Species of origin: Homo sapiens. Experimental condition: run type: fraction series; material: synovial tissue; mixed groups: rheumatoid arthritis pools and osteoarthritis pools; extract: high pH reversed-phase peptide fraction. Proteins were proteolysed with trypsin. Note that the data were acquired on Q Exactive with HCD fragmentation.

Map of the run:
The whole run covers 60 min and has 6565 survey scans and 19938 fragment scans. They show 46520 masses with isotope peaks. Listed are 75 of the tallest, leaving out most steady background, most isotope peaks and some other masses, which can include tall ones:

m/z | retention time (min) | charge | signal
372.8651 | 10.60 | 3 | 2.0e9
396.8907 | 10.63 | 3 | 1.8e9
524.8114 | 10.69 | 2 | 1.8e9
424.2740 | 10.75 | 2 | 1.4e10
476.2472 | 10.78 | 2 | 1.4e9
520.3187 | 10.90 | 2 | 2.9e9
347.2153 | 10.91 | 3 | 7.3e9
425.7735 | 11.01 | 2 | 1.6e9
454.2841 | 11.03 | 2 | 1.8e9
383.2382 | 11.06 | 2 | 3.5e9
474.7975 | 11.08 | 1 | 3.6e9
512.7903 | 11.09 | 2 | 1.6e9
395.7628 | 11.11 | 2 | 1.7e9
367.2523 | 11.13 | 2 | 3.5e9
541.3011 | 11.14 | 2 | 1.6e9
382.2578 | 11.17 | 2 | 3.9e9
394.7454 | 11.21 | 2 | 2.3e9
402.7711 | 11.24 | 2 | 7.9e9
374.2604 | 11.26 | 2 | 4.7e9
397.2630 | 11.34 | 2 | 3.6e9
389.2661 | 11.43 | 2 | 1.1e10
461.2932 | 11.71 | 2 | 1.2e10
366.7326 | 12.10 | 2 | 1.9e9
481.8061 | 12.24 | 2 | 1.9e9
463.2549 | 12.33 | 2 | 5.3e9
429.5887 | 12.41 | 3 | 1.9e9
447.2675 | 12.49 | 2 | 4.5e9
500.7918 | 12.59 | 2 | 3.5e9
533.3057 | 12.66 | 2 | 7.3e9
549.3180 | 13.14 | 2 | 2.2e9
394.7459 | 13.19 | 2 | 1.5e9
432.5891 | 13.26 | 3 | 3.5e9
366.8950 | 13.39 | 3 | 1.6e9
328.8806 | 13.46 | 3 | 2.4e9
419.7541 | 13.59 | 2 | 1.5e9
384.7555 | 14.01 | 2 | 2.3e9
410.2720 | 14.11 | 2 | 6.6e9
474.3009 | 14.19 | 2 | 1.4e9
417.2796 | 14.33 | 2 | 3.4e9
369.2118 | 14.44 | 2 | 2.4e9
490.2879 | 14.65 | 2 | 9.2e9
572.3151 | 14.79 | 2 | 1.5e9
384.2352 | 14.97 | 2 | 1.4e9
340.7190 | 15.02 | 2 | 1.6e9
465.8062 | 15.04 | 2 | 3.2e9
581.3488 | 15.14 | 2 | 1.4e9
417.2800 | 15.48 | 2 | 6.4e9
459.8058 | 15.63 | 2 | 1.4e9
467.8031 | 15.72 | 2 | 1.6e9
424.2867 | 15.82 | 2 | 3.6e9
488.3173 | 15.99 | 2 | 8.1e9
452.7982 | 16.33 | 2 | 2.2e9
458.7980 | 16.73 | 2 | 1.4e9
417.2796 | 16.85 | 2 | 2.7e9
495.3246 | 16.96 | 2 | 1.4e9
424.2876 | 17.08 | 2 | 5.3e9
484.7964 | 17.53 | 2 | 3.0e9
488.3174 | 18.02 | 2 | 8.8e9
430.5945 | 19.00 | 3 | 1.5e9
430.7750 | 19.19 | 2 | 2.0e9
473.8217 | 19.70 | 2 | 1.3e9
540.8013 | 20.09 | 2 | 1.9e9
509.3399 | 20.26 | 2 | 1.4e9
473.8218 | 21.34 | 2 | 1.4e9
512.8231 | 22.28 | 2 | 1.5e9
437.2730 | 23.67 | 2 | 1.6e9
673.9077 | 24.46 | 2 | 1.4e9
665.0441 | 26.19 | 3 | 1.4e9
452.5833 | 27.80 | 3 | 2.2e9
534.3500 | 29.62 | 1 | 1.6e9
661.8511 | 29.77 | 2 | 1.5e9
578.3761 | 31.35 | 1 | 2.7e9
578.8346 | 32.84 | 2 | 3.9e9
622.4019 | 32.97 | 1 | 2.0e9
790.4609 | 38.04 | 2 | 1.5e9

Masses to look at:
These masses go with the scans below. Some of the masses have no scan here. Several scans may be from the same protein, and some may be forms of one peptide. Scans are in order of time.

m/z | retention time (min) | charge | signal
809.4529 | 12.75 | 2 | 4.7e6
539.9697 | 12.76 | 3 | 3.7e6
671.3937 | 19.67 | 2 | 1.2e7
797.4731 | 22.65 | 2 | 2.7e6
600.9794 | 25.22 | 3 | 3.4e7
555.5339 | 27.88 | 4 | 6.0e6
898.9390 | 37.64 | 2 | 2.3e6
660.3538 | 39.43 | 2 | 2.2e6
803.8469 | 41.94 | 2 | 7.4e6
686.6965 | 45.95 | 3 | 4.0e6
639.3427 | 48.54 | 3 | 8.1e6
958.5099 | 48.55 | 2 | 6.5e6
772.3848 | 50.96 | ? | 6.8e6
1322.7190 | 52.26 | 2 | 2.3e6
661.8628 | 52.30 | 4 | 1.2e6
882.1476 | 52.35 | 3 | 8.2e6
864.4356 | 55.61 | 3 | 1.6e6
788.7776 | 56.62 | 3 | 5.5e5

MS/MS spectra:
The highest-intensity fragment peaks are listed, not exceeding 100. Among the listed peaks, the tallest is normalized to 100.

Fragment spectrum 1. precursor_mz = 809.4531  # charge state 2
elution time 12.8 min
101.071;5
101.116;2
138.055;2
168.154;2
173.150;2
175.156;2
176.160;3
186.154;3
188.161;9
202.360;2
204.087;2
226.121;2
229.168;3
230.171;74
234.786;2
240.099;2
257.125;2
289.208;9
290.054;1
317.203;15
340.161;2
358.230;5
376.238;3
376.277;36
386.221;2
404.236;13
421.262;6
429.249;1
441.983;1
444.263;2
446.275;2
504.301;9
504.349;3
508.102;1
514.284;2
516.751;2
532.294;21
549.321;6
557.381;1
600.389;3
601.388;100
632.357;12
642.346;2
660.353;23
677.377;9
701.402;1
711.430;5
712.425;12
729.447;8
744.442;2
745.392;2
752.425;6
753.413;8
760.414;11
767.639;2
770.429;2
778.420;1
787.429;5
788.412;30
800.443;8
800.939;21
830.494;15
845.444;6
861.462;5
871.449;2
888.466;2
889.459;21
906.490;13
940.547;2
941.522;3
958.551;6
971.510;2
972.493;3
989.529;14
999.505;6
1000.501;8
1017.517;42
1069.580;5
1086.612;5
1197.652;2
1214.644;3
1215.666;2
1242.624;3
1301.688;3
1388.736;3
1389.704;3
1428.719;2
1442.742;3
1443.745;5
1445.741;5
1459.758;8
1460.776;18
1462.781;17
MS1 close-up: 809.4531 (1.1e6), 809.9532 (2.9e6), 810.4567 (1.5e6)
Interpreted peaks: y1 +K(tmt) 376.277, y3 +PQ 601.388, y4 +Q 729.447, y5 +T 830.494, y6 +Q 958.551, y7 +Q 1086.612, b1 +(tmt)-S 317.203, b2 +S 404.236, b3 +Q 532.294, b4 +Q 660.353, b5 +Q 788.412, b6 +T 889.459, b7 +Q 1017.517, b9 +PQ 1242.624, y4-NH3 712.425, y6-H2O 940.547, y6-NH3 941.522, y7-NH3 1069.580, y8-NH3 1197.652, b2-H2O 386.221, b3-H2O 514.284, b4-H2O 642.346, b6-H2O 871.449, b7-H2O 999.505, a1 289.208, a2 376.238, a3 504.301, a4 632.357, a5 760.414, a6 861.462, a7 989.529, prec-H2O^2+ 800.443, prec-NH3^2+ 800.939, int(QP) 226.121, int(QQ) 257.125, imm(Q) 101.071, whole tag 230.171
Sequence: (tmt)-SSQQQTQPQK(tmt) (near certain, 99%)
From: Cell division cycle and apoptosis regulator protein 1 (CCAR1, Q8IX12)

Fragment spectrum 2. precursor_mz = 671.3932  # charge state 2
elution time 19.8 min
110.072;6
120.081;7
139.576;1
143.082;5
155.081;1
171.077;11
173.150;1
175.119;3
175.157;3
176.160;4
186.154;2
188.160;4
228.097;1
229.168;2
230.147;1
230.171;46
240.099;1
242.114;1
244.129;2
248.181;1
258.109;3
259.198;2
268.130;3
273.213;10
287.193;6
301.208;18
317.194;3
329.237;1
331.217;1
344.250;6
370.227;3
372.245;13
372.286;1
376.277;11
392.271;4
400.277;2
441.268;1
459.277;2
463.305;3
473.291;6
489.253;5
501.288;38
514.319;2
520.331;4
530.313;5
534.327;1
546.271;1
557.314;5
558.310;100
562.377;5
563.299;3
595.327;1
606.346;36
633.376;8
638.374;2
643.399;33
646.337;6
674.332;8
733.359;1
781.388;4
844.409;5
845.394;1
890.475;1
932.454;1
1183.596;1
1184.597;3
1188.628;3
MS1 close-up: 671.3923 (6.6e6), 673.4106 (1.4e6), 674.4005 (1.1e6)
Interpreted peaks: nothing assigned
Sequence: not identified

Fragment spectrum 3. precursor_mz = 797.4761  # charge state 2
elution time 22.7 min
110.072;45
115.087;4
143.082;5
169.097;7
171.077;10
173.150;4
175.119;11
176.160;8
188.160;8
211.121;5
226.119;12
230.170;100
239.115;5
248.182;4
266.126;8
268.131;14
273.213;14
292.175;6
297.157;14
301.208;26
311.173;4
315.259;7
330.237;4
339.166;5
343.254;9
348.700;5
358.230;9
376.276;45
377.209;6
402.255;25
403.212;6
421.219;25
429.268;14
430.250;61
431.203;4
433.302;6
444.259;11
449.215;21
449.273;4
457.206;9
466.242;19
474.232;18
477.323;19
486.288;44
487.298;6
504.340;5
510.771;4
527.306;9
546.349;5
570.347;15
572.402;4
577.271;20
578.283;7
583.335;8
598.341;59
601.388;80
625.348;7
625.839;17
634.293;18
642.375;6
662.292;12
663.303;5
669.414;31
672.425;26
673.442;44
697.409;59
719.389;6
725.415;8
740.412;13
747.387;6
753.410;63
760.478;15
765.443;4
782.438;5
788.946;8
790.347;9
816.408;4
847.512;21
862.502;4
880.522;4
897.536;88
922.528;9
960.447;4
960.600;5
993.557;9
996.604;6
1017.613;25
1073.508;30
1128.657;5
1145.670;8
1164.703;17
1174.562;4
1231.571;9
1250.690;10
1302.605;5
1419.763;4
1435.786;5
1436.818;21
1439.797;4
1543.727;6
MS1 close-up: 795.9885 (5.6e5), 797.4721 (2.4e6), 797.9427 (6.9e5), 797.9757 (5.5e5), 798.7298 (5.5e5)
Interpreted peaks: y1 +K(tmt) 376.276, y2 +Q 504.340, y3 +P 601.388, y4 +A 672.425, y6 +PQ 897.536, y6^2+ 449.273, y7 +V 996.604, y9 +PA 1164.703, b1 +(tmt)-A 301.208, b2 +E 430.250, b3 +P 527.306, b4 +A 598.341, b5 +V 697.409, b7 +PQ 922.528, b8 +A 993.557, a1 273.213, a2 402.255, a4 570.347, a5 669.414, int(PQA) 297.157, whole tag 230.170
Sequence: (tmt)-AEPAVPQAPQK(tmt) (near certain, 99%)
From: Myosin light chain 6B (MYL6B, P14649)

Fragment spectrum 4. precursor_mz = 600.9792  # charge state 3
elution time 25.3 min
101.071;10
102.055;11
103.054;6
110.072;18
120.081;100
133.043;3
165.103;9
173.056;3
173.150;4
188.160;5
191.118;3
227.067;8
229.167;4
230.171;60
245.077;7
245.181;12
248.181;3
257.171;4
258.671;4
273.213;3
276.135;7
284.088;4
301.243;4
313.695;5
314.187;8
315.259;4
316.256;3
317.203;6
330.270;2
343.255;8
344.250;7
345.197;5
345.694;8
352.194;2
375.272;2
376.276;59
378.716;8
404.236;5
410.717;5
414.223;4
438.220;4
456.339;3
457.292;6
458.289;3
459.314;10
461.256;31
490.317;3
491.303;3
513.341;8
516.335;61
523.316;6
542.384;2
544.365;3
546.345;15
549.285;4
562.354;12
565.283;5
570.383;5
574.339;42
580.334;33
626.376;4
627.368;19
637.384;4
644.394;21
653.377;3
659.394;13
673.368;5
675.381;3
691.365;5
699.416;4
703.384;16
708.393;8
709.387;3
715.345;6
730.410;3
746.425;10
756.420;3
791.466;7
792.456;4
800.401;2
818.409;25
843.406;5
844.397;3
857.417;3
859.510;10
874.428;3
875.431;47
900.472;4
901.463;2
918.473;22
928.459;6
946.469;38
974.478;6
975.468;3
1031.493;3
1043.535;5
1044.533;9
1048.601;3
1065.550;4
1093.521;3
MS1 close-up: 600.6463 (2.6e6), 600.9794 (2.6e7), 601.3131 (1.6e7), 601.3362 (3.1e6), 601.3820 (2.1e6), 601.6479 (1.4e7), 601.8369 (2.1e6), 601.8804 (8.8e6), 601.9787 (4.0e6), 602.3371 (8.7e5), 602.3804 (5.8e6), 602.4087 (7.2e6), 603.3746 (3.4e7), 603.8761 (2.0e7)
Interpreted peaks: y1 +K(tmt) 376.276, y2 +H 513.341, y2^2+ 257.171, y3 +C(cam) 673.368, y5^2+ +GP 414.223, b1 +(tmt)-L 343.255, b2 +N 457.292, b3 +L 570.383, b4 +C(cam) 730.410, b6 +ED 974.478, b7 +G 1031.493, a1 315.259, a3 542.384, imm(E) 102.055, imm(H) 110.072, imm(C(cam)) 133.043, whole tag 230.171
Sequence: (tmt)-LNLC(cam)EDGPC(cam)HK(tmt) (very likely, 90%)
From: Scavenger receptor class A member 5 (SCARA5, Q6ZMJ2)

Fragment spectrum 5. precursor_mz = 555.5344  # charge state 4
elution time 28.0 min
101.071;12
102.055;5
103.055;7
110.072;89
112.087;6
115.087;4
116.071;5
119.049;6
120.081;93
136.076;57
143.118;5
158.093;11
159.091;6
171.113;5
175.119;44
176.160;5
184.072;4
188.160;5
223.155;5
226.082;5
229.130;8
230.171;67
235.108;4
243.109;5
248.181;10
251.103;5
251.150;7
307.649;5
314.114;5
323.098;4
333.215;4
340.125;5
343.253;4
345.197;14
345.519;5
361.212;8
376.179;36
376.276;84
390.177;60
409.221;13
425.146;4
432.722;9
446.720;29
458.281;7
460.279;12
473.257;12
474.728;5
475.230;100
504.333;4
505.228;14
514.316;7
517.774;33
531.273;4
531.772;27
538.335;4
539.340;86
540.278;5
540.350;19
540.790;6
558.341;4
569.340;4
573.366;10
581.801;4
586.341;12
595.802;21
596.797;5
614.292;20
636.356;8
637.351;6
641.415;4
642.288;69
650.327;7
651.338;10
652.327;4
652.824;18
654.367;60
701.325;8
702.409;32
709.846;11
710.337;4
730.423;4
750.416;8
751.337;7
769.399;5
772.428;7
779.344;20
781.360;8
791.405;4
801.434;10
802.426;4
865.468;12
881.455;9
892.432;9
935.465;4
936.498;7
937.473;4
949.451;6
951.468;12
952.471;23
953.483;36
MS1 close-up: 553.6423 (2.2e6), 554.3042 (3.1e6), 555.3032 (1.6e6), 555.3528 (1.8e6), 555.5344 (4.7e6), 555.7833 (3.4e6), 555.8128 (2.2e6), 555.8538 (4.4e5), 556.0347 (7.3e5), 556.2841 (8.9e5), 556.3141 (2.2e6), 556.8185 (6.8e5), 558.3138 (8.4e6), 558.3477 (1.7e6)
Interpreted peaks: y1 +K(tmt) 376.276, y2 +Y 539.340, y3 +D 654.367, y4 +F 801.434, b1 +(tmt)-D 345.197, b2 +C(cam) 505.228, b3 +H 642.288, b4 +H 779.344, b4^2+ 390.177, b5 +L 892.432, b5^2+ 446.720, b6 +G 949.451, b6^2+ 475.230, b7^2+ +I 531.772, b8^2+ +Q 595.802, b9^2+ +N 652.824, b10^2+ +N 709.846, y3-H2O 636.356, b10-NH3^2+ 701.325, a3 614.292, int(LG-CO) 143.118, int(LG) 171.113, int(HL-CO) 223.155, int(QN) 243.109, int(HL) 251.150, imm(Q) 101.071, imm(H) 110.072, imm(F) 120.081, imm(Y) 136.076, whole tag 230.171
Sequence: (tmt)-DC(cam)HHLGIQNNFDYK(tmt) (near certain, 99%)
From: Deoxynucleoside triphosphate triphosphohydrolase SAMHD1 (SAMHD1, Q9Y3Z3)
Likely interfering peptide: (tmt)-MVIEYAR, 2+, precursor 555.81. Ions: y1 175.119, y3 409.221, b2 460.279, b3 573.366, b4 702.409, y6 750.416, b5 865.468

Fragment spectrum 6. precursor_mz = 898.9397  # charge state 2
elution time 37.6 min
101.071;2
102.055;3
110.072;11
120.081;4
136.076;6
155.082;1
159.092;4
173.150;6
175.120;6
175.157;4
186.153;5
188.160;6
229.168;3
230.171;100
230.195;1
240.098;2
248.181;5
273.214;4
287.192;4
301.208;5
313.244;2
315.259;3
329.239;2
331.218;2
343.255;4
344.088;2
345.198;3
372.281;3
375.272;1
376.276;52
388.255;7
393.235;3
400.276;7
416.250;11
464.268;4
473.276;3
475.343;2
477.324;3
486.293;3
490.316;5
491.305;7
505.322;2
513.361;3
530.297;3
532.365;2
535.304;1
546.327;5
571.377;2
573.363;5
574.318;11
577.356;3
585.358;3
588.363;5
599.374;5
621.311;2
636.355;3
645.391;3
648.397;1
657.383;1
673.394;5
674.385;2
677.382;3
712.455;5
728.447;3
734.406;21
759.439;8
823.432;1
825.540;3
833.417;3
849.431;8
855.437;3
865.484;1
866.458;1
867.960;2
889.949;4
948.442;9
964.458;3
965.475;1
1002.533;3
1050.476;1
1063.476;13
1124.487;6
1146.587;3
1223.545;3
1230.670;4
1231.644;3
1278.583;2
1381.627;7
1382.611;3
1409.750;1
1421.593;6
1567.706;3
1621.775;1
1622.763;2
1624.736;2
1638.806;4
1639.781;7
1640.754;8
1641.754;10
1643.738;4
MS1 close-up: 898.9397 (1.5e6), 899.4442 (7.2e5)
Interpreted peaks: y1 +K(tmt) 376.276, y2 +D 491.305, y3 +W 677.382, y4 +G 734.406, y5 +D 849.431, y6 +D 964.458, y7 +C(cam) 1124.487, y8 +V 1223.545, y10 +GT 1381.627, b1 +(tmt)-W 416.250, b2 +G 473.276, b3 +T 574.318, b4 +V 673.394, b5 +C(cam) 833.417, b6 +D 948.442, b7 +D 1063.476, b10 +GWD 1421.593, a1 388.255, a3 546.327, a4 645.391, imm(W) 159.092, whole tag 230.171
Sequence: (tmt)-WGTVC(cam)DDGWDK(tmt) (near certain, 99%)
From: Scavenger receptor class A member 5 (SCARA5, Q6ZMJ2)

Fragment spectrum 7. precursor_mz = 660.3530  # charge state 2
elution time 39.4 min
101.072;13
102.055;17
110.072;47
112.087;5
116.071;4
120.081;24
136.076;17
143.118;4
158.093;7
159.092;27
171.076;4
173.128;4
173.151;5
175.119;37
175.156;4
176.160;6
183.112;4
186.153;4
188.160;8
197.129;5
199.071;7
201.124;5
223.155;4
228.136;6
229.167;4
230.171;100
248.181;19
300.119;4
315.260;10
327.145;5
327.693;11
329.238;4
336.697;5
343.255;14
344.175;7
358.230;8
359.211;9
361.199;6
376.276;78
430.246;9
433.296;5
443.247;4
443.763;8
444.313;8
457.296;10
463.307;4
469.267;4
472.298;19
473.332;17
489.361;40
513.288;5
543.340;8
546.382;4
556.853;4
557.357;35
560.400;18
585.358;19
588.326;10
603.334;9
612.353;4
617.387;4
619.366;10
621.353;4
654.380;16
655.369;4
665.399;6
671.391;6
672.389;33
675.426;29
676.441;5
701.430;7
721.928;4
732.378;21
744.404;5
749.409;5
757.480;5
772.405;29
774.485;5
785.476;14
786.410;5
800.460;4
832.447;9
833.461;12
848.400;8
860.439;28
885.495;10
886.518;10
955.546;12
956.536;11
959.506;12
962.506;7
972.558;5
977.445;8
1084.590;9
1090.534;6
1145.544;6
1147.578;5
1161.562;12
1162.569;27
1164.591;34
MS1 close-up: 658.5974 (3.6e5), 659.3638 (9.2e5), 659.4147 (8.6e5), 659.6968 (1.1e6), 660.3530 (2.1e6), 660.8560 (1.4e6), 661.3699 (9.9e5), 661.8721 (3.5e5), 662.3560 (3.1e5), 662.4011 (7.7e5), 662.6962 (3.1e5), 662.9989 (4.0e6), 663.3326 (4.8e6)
Interpreted peaks: y1 +R 175.119, y2 +W 361.199, y4 +QV 588.326, y6 +ME 848.400, y7 +E 977.445, b1 +(tmt)-L 343.255, b2 +E 472.298, b3 +M 603.334, b4 +E 732.378, b5 +Q 860.439, b6 +V 959.506, y1-NH3 158.093, y2-NH3 344.175, y3-NH3 443.247, a1 315.260, a5 832.447, imm(Q) 101.072, imm(E) 102.055, imm(R-NH3) 112.087, imm(W) 159.092, whole tag 230.171
Sequence: (tmt)-LEMEQVWR (near certain, 99%)
From: Lysosomal alpha-mannosidase (MAN2B1, O00754)

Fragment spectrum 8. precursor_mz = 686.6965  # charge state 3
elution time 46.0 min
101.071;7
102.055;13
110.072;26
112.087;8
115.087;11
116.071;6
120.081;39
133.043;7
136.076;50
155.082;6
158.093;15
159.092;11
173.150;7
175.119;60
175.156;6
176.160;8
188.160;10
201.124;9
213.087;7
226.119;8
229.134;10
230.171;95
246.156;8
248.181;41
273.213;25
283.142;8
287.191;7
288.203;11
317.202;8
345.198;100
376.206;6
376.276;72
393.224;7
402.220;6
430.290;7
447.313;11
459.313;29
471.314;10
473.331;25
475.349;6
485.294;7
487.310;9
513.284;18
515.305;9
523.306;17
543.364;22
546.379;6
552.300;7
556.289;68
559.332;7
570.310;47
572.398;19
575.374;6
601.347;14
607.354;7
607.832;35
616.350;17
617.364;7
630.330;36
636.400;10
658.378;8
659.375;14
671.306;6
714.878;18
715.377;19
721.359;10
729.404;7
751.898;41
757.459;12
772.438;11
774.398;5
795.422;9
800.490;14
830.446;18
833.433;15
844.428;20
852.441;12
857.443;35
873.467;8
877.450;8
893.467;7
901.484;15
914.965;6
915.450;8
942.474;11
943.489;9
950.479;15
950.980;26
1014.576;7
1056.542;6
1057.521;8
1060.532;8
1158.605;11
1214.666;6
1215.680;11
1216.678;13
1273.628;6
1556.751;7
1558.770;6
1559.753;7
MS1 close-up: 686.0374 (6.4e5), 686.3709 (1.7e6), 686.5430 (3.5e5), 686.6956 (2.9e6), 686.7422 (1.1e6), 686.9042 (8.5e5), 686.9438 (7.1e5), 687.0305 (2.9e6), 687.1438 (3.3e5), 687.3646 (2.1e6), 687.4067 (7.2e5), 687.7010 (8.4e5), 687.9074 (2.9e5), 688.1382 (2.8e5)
Interpreted peaks: y1 +R 175.119, y2 +A 246.156, y3 +F 393.224, y4 +Y 556.289, y7 +K(tmt)WD 1214.666, y7^2+ 607.832, y9^2+ +VD 714.878, y12^2+ +GID 857.443, b1 +(tmt)-N(deam) 345.198, b2 +G 402.220, b3 +I 515.305, b4 +D 630.330, b5 +V 729.404, b6 +D 844.428, b7^2+ +K(tmt) 601.347, b9^2+ +WD 751.898, b10^2+ +Y 833.433, b12^2+ +FA 942.474, y1-NH3 158.093, y2-NH3 229.134, a1 317.202, a3 487.310, int(DK(tmt)W) 659.375, int(DK(tmt)WD) 774.398, imm(R-NH3) 112.087, imm(F) 120.081, imm(Y) 136.076, imm(W) 159.092, whole tag 230.171, y9^2+ 13C 715.377
Sequence: (tmt)-N(deam)GIDVDK(tmt)WDYFAR (near certain, 99%)
From: Deoxynucleoside triphosphate triphosphohydrolase SAMHD1 (SAMHD1, Q9Y3Z3)

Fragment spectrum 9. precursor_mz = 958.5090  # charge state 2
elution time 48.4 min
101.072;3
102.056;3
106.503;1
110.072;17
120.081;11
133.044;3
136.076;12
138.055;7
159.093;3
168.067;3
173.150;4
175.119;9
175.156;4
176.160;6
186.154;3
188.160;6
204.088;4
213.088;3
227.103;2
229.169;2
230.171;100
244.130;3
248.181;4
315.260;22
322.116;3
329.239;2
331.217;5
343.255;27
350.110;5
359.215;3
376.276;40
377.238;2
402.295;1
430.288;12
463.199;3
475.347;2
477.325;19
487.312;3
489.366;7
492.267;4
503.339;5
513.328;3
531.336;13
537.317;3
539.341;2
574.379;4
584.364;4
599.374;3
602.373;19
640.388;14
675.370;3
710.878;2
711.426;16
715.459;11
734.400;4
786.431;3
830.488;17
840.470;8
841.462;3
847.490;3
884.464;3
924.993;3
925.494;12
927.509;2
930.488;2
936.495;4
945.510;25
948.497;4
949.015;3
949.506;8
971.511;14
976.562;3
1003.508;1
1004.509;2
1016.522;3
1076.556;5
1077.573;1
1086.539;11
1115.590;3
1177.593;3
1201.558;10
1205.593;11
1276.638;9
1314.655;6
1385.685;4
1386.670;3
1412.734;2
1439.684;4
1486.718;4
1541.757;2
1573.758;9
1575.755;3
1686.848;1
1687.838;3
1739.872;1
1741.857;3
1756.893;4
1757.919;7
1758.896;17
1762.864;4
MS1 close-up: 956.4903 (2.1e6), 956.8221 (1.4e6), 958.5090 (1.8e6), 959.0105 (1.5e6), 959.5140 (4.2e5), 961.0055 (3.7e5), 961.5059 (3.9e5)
Interpreted peaks: y1 +K(tmt) 376.276, y2 +T 477.325, y3 +Y 640.388, y4 +A 711.426, y5 +E 840.470, y6 +M 971.511, y7 +D 1086.539, y8 +D 1201.558, y9 +I 1314.655, y10 +A 1385.685, y11 +T 1486.718, y12 +S 1573.758, b1 +(tmt)-I 343.255, b2 +S 430.288, b3 +T 531.336, b4 +A 602.373, b5 +I 715.459, b6 +D 830.488, b7 +D 945.510, b8 +M 1076.556, b9 +E 1205.593, b10 +A 1276.638, b11 +Y 1439.684, b3-H2O 513.328, b4-H2O 584.364, b7-H2O 927.509, a1 315.260, a2 402.295, a3 503.339, a4 574.379, a9 1177.593, prec-H2O^2+ 949.506, imm(E) 102.056, imm(Y) 136.076, whole tag 230.171
Sequence: (tmt)-ISTAIDDMEAYTK(tmt) (near certain, 99%)
From: Deoxynucleoside triphosphate triphosphohydrolase SAMHD1 (SAMHD1, Q9Y3Z3)

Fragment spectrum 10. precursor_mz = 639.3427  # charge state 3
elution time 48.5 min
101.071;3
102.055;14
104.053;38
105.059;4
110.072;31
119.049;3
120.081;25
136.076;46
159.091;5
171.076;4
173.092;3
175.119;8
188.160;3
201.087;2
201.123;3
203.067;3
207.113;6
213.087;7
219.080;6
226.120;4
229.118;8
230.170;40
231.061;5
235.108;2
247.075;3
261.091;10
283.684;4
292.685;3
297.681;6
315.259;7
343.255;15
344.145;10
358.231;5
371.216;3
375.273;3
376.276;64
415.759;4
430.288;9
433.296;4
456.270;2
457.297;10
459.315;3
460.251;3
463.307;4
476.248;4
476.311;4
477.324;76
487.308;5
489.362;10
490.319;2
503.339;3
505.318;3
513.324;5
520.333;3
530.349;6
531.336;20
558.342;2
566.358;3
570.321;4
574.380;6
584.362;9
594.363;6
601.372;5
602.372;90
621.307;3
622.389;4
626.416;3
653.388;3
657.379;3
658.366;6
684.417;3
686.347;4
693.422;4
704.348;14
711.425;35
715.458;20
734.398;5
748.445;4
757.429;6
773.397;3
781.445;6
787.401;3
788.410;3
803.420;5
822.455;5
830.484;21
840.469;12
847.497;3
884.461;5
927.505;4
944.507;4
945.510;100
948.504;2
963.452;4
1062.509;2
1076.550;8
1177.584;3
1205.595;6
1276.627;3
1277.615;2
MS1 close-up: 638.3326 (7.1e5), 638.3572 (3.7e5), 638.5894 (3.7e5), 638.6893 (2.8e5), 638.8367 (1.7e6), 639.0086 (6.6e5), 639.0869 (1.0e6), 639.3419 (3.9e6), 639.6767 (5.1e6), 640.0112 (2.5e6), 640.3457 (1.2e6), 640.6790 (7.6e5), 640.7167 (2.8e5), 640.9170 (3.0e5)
Same neutral mass as scan 9, in a different charge state and at about the same time. The peaks in common include scan 9's b7, b8, b9, b10, y1, y2, y4 and y5.
Interpreted peaks: y1 +K(tmt) 376.276, y2 +T 477.324, y4 +AY 711.425, y5 +E 840.469, b1 +(tmt)-I 343.255, b2 +S 430.288, b3 +T 531.336, b4 +A 602.372, b5 +I 715.458, b6 +D 830.484, b7 +D 945.510, b8 +M 1076.550, b9 +E 1205.595, b10 +A 1276.627, y2-H2O 459.315, y5-H2O 822.455, b3-H2O 513.324, b4-H2O 584.362, b7-H2O 927.505, a1 315.259, a3 503.339, a4 574.380, int(TA) 173.092, int(EA) 201.087, int(ID-CO) 201.123, int(DD-CO) 203.067, int(AY-CO) 207.113, int(DM-CO) 219.080, int(ID) 229.118, int(DD) 231.061, int(AY) 235.108, int(DM) 247.075, int(ME) 261.091, int(IDD) 344.145, imm(E) 102.055, imm(M) 104.053, imm(Y) 136.076, whole tag 230.170
Sequence: (tmt)-ISTAIDDMEAYTK(tmt) (near certain, 99%)
From: Deoxynucleoside triphosphate triphosphohydrolase SAMHD1 (SAMHD1, Q9Y3Z3)

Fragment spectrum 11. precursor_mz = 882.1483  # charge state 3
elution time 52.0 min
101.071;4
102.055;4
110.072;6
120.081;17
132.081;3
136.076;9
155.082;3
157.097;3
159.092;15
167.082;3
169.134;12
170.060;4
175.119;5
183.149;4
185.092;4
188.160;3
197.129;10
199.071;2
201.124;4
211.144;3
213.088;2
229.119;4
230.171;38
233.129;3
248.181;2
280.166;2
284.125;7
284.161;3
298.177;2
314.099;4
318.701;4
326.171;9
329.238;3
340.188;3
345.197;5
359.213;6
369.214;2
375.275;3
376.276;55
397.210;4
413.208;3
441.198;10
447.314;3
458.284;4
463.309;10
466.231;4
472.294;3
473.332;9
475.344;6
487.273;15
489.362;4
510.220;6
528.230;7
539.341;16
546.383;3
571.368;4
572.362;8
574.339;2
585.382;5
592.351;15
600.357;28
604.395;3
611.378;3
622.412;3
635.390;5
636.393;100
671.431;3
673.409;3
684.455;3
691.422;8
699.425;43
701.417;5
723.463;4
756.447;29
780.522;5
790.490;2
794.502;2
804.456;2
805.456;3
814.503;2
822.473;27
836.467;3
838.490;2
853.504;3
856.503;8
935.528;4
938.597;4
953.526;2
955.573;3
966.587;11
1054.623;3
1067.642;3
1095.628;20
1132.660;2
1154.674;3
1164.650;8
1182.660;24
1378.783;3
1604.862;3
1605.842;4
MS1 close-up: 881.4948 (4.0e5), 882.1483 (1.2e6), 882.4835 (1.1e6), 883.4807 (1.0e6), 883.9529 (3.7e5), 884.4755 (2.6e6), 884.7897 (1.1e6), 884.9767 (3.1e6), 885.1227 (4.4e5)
Interpreted peaks: y1 +K(tmt) 376.276, y2 +Y 539.341, y3 +P 636.393, y3^2+ 318.701, y4 +W 822.473, b1 +(tmt)-E 359.213, b2 +Q 487.273, b3 +I 600.357, b4 +V 699.425, b5 +G 756.447, b6 +P 853.504, b7 +L 966.587, b8 +E 1095.628, b9 +S 1182.660, b11 +PV 1378.783, b6-NH3 836.467, b9-H2O 1164.650, a3 572.362, a4 671.431, int(GP) 155.082, int(VG) 157.097, int(SP-H2O) 167.082, int(PV-CO) 169.134, int(PL-CO) 183.149, int(SP) 185.092, int(PV) 197.129, int(SL) 201.124, int(PL) 211.144, int(VE) 229.119, int(SPV) 284.161, int(PVE) 326.171, int(PLE) 340.188, int(GPLE) 397.210, int(PVED) 441.198, int(PVEDS) 528.230, imm(Q) 101.071, imm(E) 102.055, imm(Y) 136.076, imm(W) 159.092, whole tag 230.171
Sequence: (tmt)-EQIVGPLESPVEDSLWPYK(tmt) (near certain, 99%)
From: Deoxynucleoside triphosphate triphosphohydrolase SAMHD1 (SAMHD1, Q9Y3Z3)

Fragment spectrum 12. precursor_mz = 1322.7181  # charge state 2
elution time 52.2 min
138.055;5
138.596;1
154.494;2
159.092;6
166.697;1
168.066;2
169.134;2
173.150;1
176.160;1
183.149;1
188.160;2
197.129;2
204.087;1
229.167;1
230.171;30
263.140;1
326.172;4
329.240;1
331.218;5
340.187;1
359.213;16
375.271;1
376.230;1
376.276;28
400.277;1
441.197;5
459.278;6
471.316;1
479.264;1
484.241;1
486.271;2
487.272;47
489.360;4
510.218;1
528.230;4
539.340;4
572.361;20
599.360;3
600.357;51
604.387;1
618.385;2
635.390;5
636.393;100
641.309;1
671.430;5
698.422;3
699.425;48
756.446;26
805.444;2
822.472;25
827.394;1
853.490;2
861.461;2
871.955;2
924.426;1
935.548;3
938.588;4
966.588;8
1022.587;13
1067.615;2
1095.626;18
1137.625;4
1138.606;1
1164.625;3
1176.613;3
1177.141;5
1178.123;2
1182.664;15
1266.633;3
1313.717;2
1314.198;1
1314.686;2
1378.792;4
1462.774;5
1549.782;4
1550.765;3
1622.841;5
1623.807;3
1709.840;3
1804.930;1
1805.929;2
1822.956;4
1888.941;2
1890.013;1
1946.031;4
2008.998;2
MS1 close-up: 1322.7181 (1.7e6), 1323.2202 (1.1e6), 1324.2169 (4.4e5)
Same neutral mass as scan 11, in a different charge state and at about the same time. Shared peaks include that scan's b7, b8, b9, b11, y1, y2, y3 and y4.
Interpreted peaks: y1 +K(tmt) 376.276, y2 +Y 539.340, y3 +P 636.393, y4 +W 822.472, y5 +L 935.548, y6 +S 1022.587, y7 +D 1137.625, y8 +E 1266.633, y10 +PV 1462.774, y11 +S 1549.782, y15 1946.031, b1 +(tmt)-E 359.213, b2 +Q 487.272, b3 +I 600.357, b4 +V 699.425, b5 +G 756.446, b6 +P 853.490, b7 +L 966.588, b8 +E 1095.626, b9 +S 1182.664, b11 +PV 1378.792, b13 +ED 1622.841, b15 +SL 1822.956, y3-H2O 618.385, y4-NH3 805.444, b9-H2O 1164.625, b15-H2O 1804.930, b15-NH3 1805.929, a1 331.218, a2 459.278, a3 572.361, a4 671.430, a7 938.588, prec-H2O^2+ 1313.717, prec-NH3^2+ 1314.198, int(PV-CO) 169.134, int(PV) 197.129, int(PVE) 326.172, int(PLE) 340.187, int(PVED) 441.197, int(PVEDS) 528.230, imm(W) 159.092, whole tag 230.171
Sequence: (tmt)-EQIVGPLESPVEDSLWPYK(tmt) (near certain, 99%)
From: Deoxynucleoside triphosphate triphosphohydrolase SAMHD1 (SAMHD1, Q9Y3Z3)

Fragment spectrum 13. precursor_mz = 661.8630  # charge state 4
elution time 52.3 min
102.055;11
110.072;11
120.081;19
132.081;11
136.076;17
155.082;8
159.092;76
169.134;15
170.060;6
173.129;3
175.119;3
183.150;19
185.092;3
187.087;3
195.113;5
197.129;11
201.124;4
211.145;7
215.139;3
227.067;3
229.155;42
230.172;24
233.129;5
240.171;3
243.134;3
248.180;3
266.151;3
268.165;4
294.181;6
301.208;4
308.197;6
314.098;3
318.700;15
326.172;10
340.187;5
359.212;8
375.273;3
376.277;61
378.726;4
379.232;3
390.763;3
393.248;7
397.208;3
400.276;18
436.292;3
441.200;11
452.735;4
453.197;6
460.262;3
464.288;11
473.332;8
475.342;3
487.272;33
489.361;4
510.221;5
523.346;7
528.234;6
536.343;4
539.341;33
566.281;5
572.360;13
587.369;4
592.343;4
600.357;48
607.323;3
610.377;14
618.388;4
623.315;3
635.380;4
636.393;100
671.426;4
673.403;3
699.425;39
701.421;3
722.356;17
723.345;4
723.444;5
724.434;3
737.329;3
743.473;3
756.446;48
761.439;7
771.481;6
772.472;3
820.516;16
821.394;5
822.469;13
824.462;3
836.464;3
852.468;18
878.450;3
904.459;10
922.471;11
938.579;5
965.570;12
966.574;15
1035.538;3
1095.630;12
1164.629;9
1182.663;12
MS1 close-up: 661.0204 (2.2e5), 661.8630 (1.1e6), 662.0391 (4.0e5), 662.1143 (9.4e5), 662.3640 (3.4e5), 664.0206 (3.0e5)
Same neutral mass as scan 11, in a different charge state and at about the same time. Shared peaks include scan 11's b5, b8, b9, y1, y2, y3, y3^2+ and y4.
Interpreted peaks: y1 +K(tmt) 376.277, y2 +Y 539.341, y3 +P 636.393, y3^2+ 318.700, y4 +W 822.469, b1 +(tmt)-E 359.212, b2 +Q 487.272, b3 +I 600.357, b4 +V 699.425, b5 +G 756.446, b8 +PLE 1095.630, b9 +S 1182.663, a3 572.360, a4 671.426, int(GP) 155.082, int(PV-CO) 169.134, int(SL-CO) 173.129, int(PL-CO) 183.150, int(SP) 185.092, int(PV) 197.129, int(SL) 201.124, int(PL) 211.145, int(LE-CO) 215.139, int(LE) 243.134, int(GPL) 268.165, int(PVE) 326.172, int(PLE) 340.187, int(GPLE) 397.208, int(PVED) 441.200, int(PVEDS) 528.234, imm(E) 102.055, imm(Y) 136.076, imm(W) 159.092, whole tag 230.172
Sequence: (tmt)-EQIVGPLESPVEDSLWPYK(tmt) (near certain, 99%)
From: Deoxynucleoside triphosphate triphosphohydrolase SAMHD1 (SAMHD1, Q9Y3Z3)

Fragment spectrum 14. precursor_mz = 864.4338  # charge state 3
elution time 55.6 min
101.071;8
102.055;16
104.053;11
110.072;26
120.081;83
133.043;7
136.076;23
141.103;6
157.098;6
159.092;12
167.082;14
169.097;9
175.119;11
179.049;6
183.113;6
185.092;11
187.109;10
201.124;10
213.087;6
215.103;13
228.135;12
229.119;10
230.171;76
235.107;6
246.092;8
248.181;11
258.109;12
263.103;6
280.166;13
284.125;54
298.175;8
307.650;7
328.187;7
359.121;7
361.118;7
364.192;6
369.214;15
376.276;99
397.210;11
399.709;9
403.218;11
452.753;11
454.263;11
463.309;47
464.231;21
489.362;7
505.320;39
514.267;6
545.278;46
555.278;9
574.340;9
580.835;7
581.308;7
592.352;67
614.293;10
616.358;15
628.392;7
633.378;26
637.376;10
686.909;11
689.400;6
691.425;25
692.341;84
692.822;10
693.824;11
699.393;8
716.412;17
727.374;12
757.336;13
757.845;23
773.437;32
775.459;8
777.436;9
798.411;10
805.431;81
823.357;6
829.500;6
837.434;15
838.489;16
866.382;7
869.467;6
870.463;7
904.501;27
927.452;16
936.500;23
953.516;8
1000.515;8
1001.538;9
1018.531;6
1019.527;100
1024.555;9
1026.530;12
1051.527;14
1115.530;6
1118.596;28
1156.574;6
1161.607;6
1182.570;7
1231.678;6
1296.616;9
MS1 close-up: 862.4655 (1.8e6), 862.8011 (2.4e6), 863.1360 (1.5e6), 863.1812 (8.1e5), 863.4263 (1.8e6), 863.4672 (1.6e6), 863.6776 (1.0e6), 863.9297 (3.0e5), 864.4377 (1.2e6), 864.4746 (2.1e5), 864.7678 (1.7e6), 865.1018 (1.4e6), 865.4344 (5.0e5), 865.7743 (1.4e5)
Interpreted peaks: y1 +K(tmt) 376.276, y2 +E 505.320, y3 +Q 633.378, y5 +GM(ox) 837.434, y7 +DY 1115.530, b3 +(tmt)-AED 545.278, b4 +F 692.341, b5 +I 805.431, b6 +V 904.501, b7 +D 1019.527, b8 +V 1118.596, b9 +I 1231.678, y3-NH3 616.358, y4-CH4SO 716.412, y5-CH4SO 773.437, y6-CH4SO 936.500, y7-CH4SO 1051.527, y8-CH4SO 1182.570, y9-CH4SO 1296.616, a5 777.436, int(IVD) 328.187, int(NMD) 361.118, imm(Q) 101.071, imm(E) 102.055, imm(M) 104.053, imm(F) 120.081, imm(Y) 136.076, whole tag 230.171
Sequence: (tmt)-AEDFIVDVINMDYGM(ox)QEK(tmt) (near certain, 99%)
From: Deoxynucleoside triphosphate triphosphohydrolase SAMHD1 (SAMHD1, Q9Y3Z3)

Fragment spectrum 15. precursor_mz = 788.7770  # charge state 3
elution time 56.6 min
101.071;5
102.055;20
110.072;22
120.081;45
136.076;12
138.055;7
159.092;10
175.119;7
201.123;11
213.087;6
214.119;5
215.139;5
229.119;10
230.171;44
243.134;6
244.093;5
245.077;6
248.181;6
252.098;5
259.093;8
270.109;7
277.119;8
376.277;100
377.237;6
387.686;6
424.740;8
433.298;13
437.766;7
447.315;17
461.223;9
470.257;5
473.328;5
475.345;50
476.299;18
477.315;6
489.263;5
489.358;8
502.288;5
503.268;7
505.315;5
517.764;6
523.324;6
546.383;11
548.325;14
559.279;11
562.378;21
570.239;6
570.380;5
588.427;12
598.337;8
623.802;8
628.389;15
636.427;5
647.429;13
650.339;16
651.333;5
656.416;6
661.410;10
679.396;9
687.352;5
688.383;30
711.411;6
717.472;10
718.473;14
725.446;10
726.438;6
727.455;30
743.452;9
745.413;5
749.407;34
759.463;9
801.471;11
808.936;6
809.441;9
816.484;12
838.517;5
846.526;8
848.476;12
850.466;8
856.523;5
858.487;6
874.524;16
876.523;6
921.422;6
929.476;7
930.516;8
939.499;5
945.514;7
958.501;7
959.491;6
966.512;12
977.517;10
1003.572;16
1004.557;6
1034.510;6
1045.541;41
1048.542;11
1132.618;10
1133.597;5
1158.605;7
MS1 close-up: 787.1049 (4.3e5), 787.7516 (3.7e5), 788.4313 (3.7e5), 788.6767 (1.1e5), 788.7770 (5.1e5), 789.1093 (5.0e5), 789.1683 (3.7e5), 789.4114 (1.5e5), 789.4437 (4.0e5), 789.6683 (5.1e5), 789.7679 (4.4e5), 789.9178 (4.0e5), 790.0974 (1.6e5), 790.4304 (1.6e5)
Interpreted peaks: y1 +K(tmt) 376.277, y2 +V 475.345, y3 +L 588.427, y4 +E 717.472, y5 +E 846.526, b1 +(tmt)-F 377.237, b4 +VPD 688.383, b5 +L 801.471, b6 +E 930.516, b7 +D 1045.541, int(PDLED) 570.239, imm(E) 102.055, imm(F) 120.081, whole tag 230.171
Sequence: (tmt)-FVPDLEDIVNFEELVK(tmt) (near certain, 99%)
From: WASH complex subunit 4 (WASHC4, Q2M389)

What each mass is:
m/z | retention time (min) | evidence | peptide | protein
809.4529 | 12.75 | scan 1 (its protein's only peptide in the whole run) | (tmt)-SSQQQTQPQK(tmt) | CCAR1 (rests on one peptide)
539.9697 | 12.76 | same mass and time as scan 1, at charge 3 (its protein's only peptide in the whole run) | (tmt)-SSQQQTQPQK(tmt) | CCAR1 (rests on one peptide)
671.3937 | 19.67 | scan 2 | unassigned | -
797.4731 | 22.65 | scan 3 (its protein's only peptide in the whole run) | (tmt)-AEPAVPQAPQK(tmt) | MYL6B (rests on one peptide)
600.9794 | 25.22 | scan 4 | (tmt)-LNLC(cam)EDGPC(cam)HK(tmt) | SCARA5
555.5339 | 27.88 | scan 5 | (tmt)-DC(cam)HHLGIQNNFDYK(tmt) | SAMHD1
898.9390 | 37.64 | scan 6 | (tmt)-WGTVC(cam)DDGWDK(tmt) | SCARA5
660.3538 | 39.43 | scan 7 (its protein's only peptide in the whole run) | (tmt)-LEMEQVWR | MAN2B1 (rests on one peptide)
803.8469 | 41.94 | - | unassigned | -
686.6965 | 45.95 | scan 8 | (tmt)-N(deam)GIDVDK(tmt)WDYFAR | SAMHD1
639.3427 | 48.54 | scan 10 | (tmt)-ISTAIDDMEAYTK(tmt) | SAMHD1
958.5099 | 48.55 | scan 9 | (tmt)-ISTAIDDMEAYTK(tmt) | SAMHD1
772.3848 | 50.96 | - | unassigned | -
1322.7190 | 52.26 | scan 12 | (tmt)-EQIVGPLESPVEDSLWPYK(tmt) | SAMHD1
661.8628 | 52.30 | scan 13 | (tmt)-EQIVGPLESPVEDSLWPYK(tmt) | SAMHD1
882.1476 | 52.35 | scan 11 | (tmt)-EQIVGPLESPVEDSLWPYK(tmt) | SAMHD1
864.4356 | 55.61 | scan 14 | (tmt)-AEDFIVDVINMDYGM(ox)QEK(tmt) | SAMHD1
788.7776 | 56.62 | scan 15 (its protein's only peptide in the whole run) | (tmt)-FVPDLEDIVNFEELVK(tmt) | WASHC4 (rests on one peptide)

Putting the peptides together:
- Scans 4 and 6: 2 peptides of Scavenger receptor class A member 5 (SCARA5, Q6ZMJ2). These scans cover residues 32-42 and 414-424 of its 495 residues.
- Scans 5, 8, 9, 10, 11, 12, 13 and 14: 5 peptides of Deoxynucleoside triphosphate triphosphohydrolase SAMHD1 (SAMHD1, Q9Y3Z3). These scans cover residues 270-288, 306-332, 409-421 and 495-512 of its 626 residues.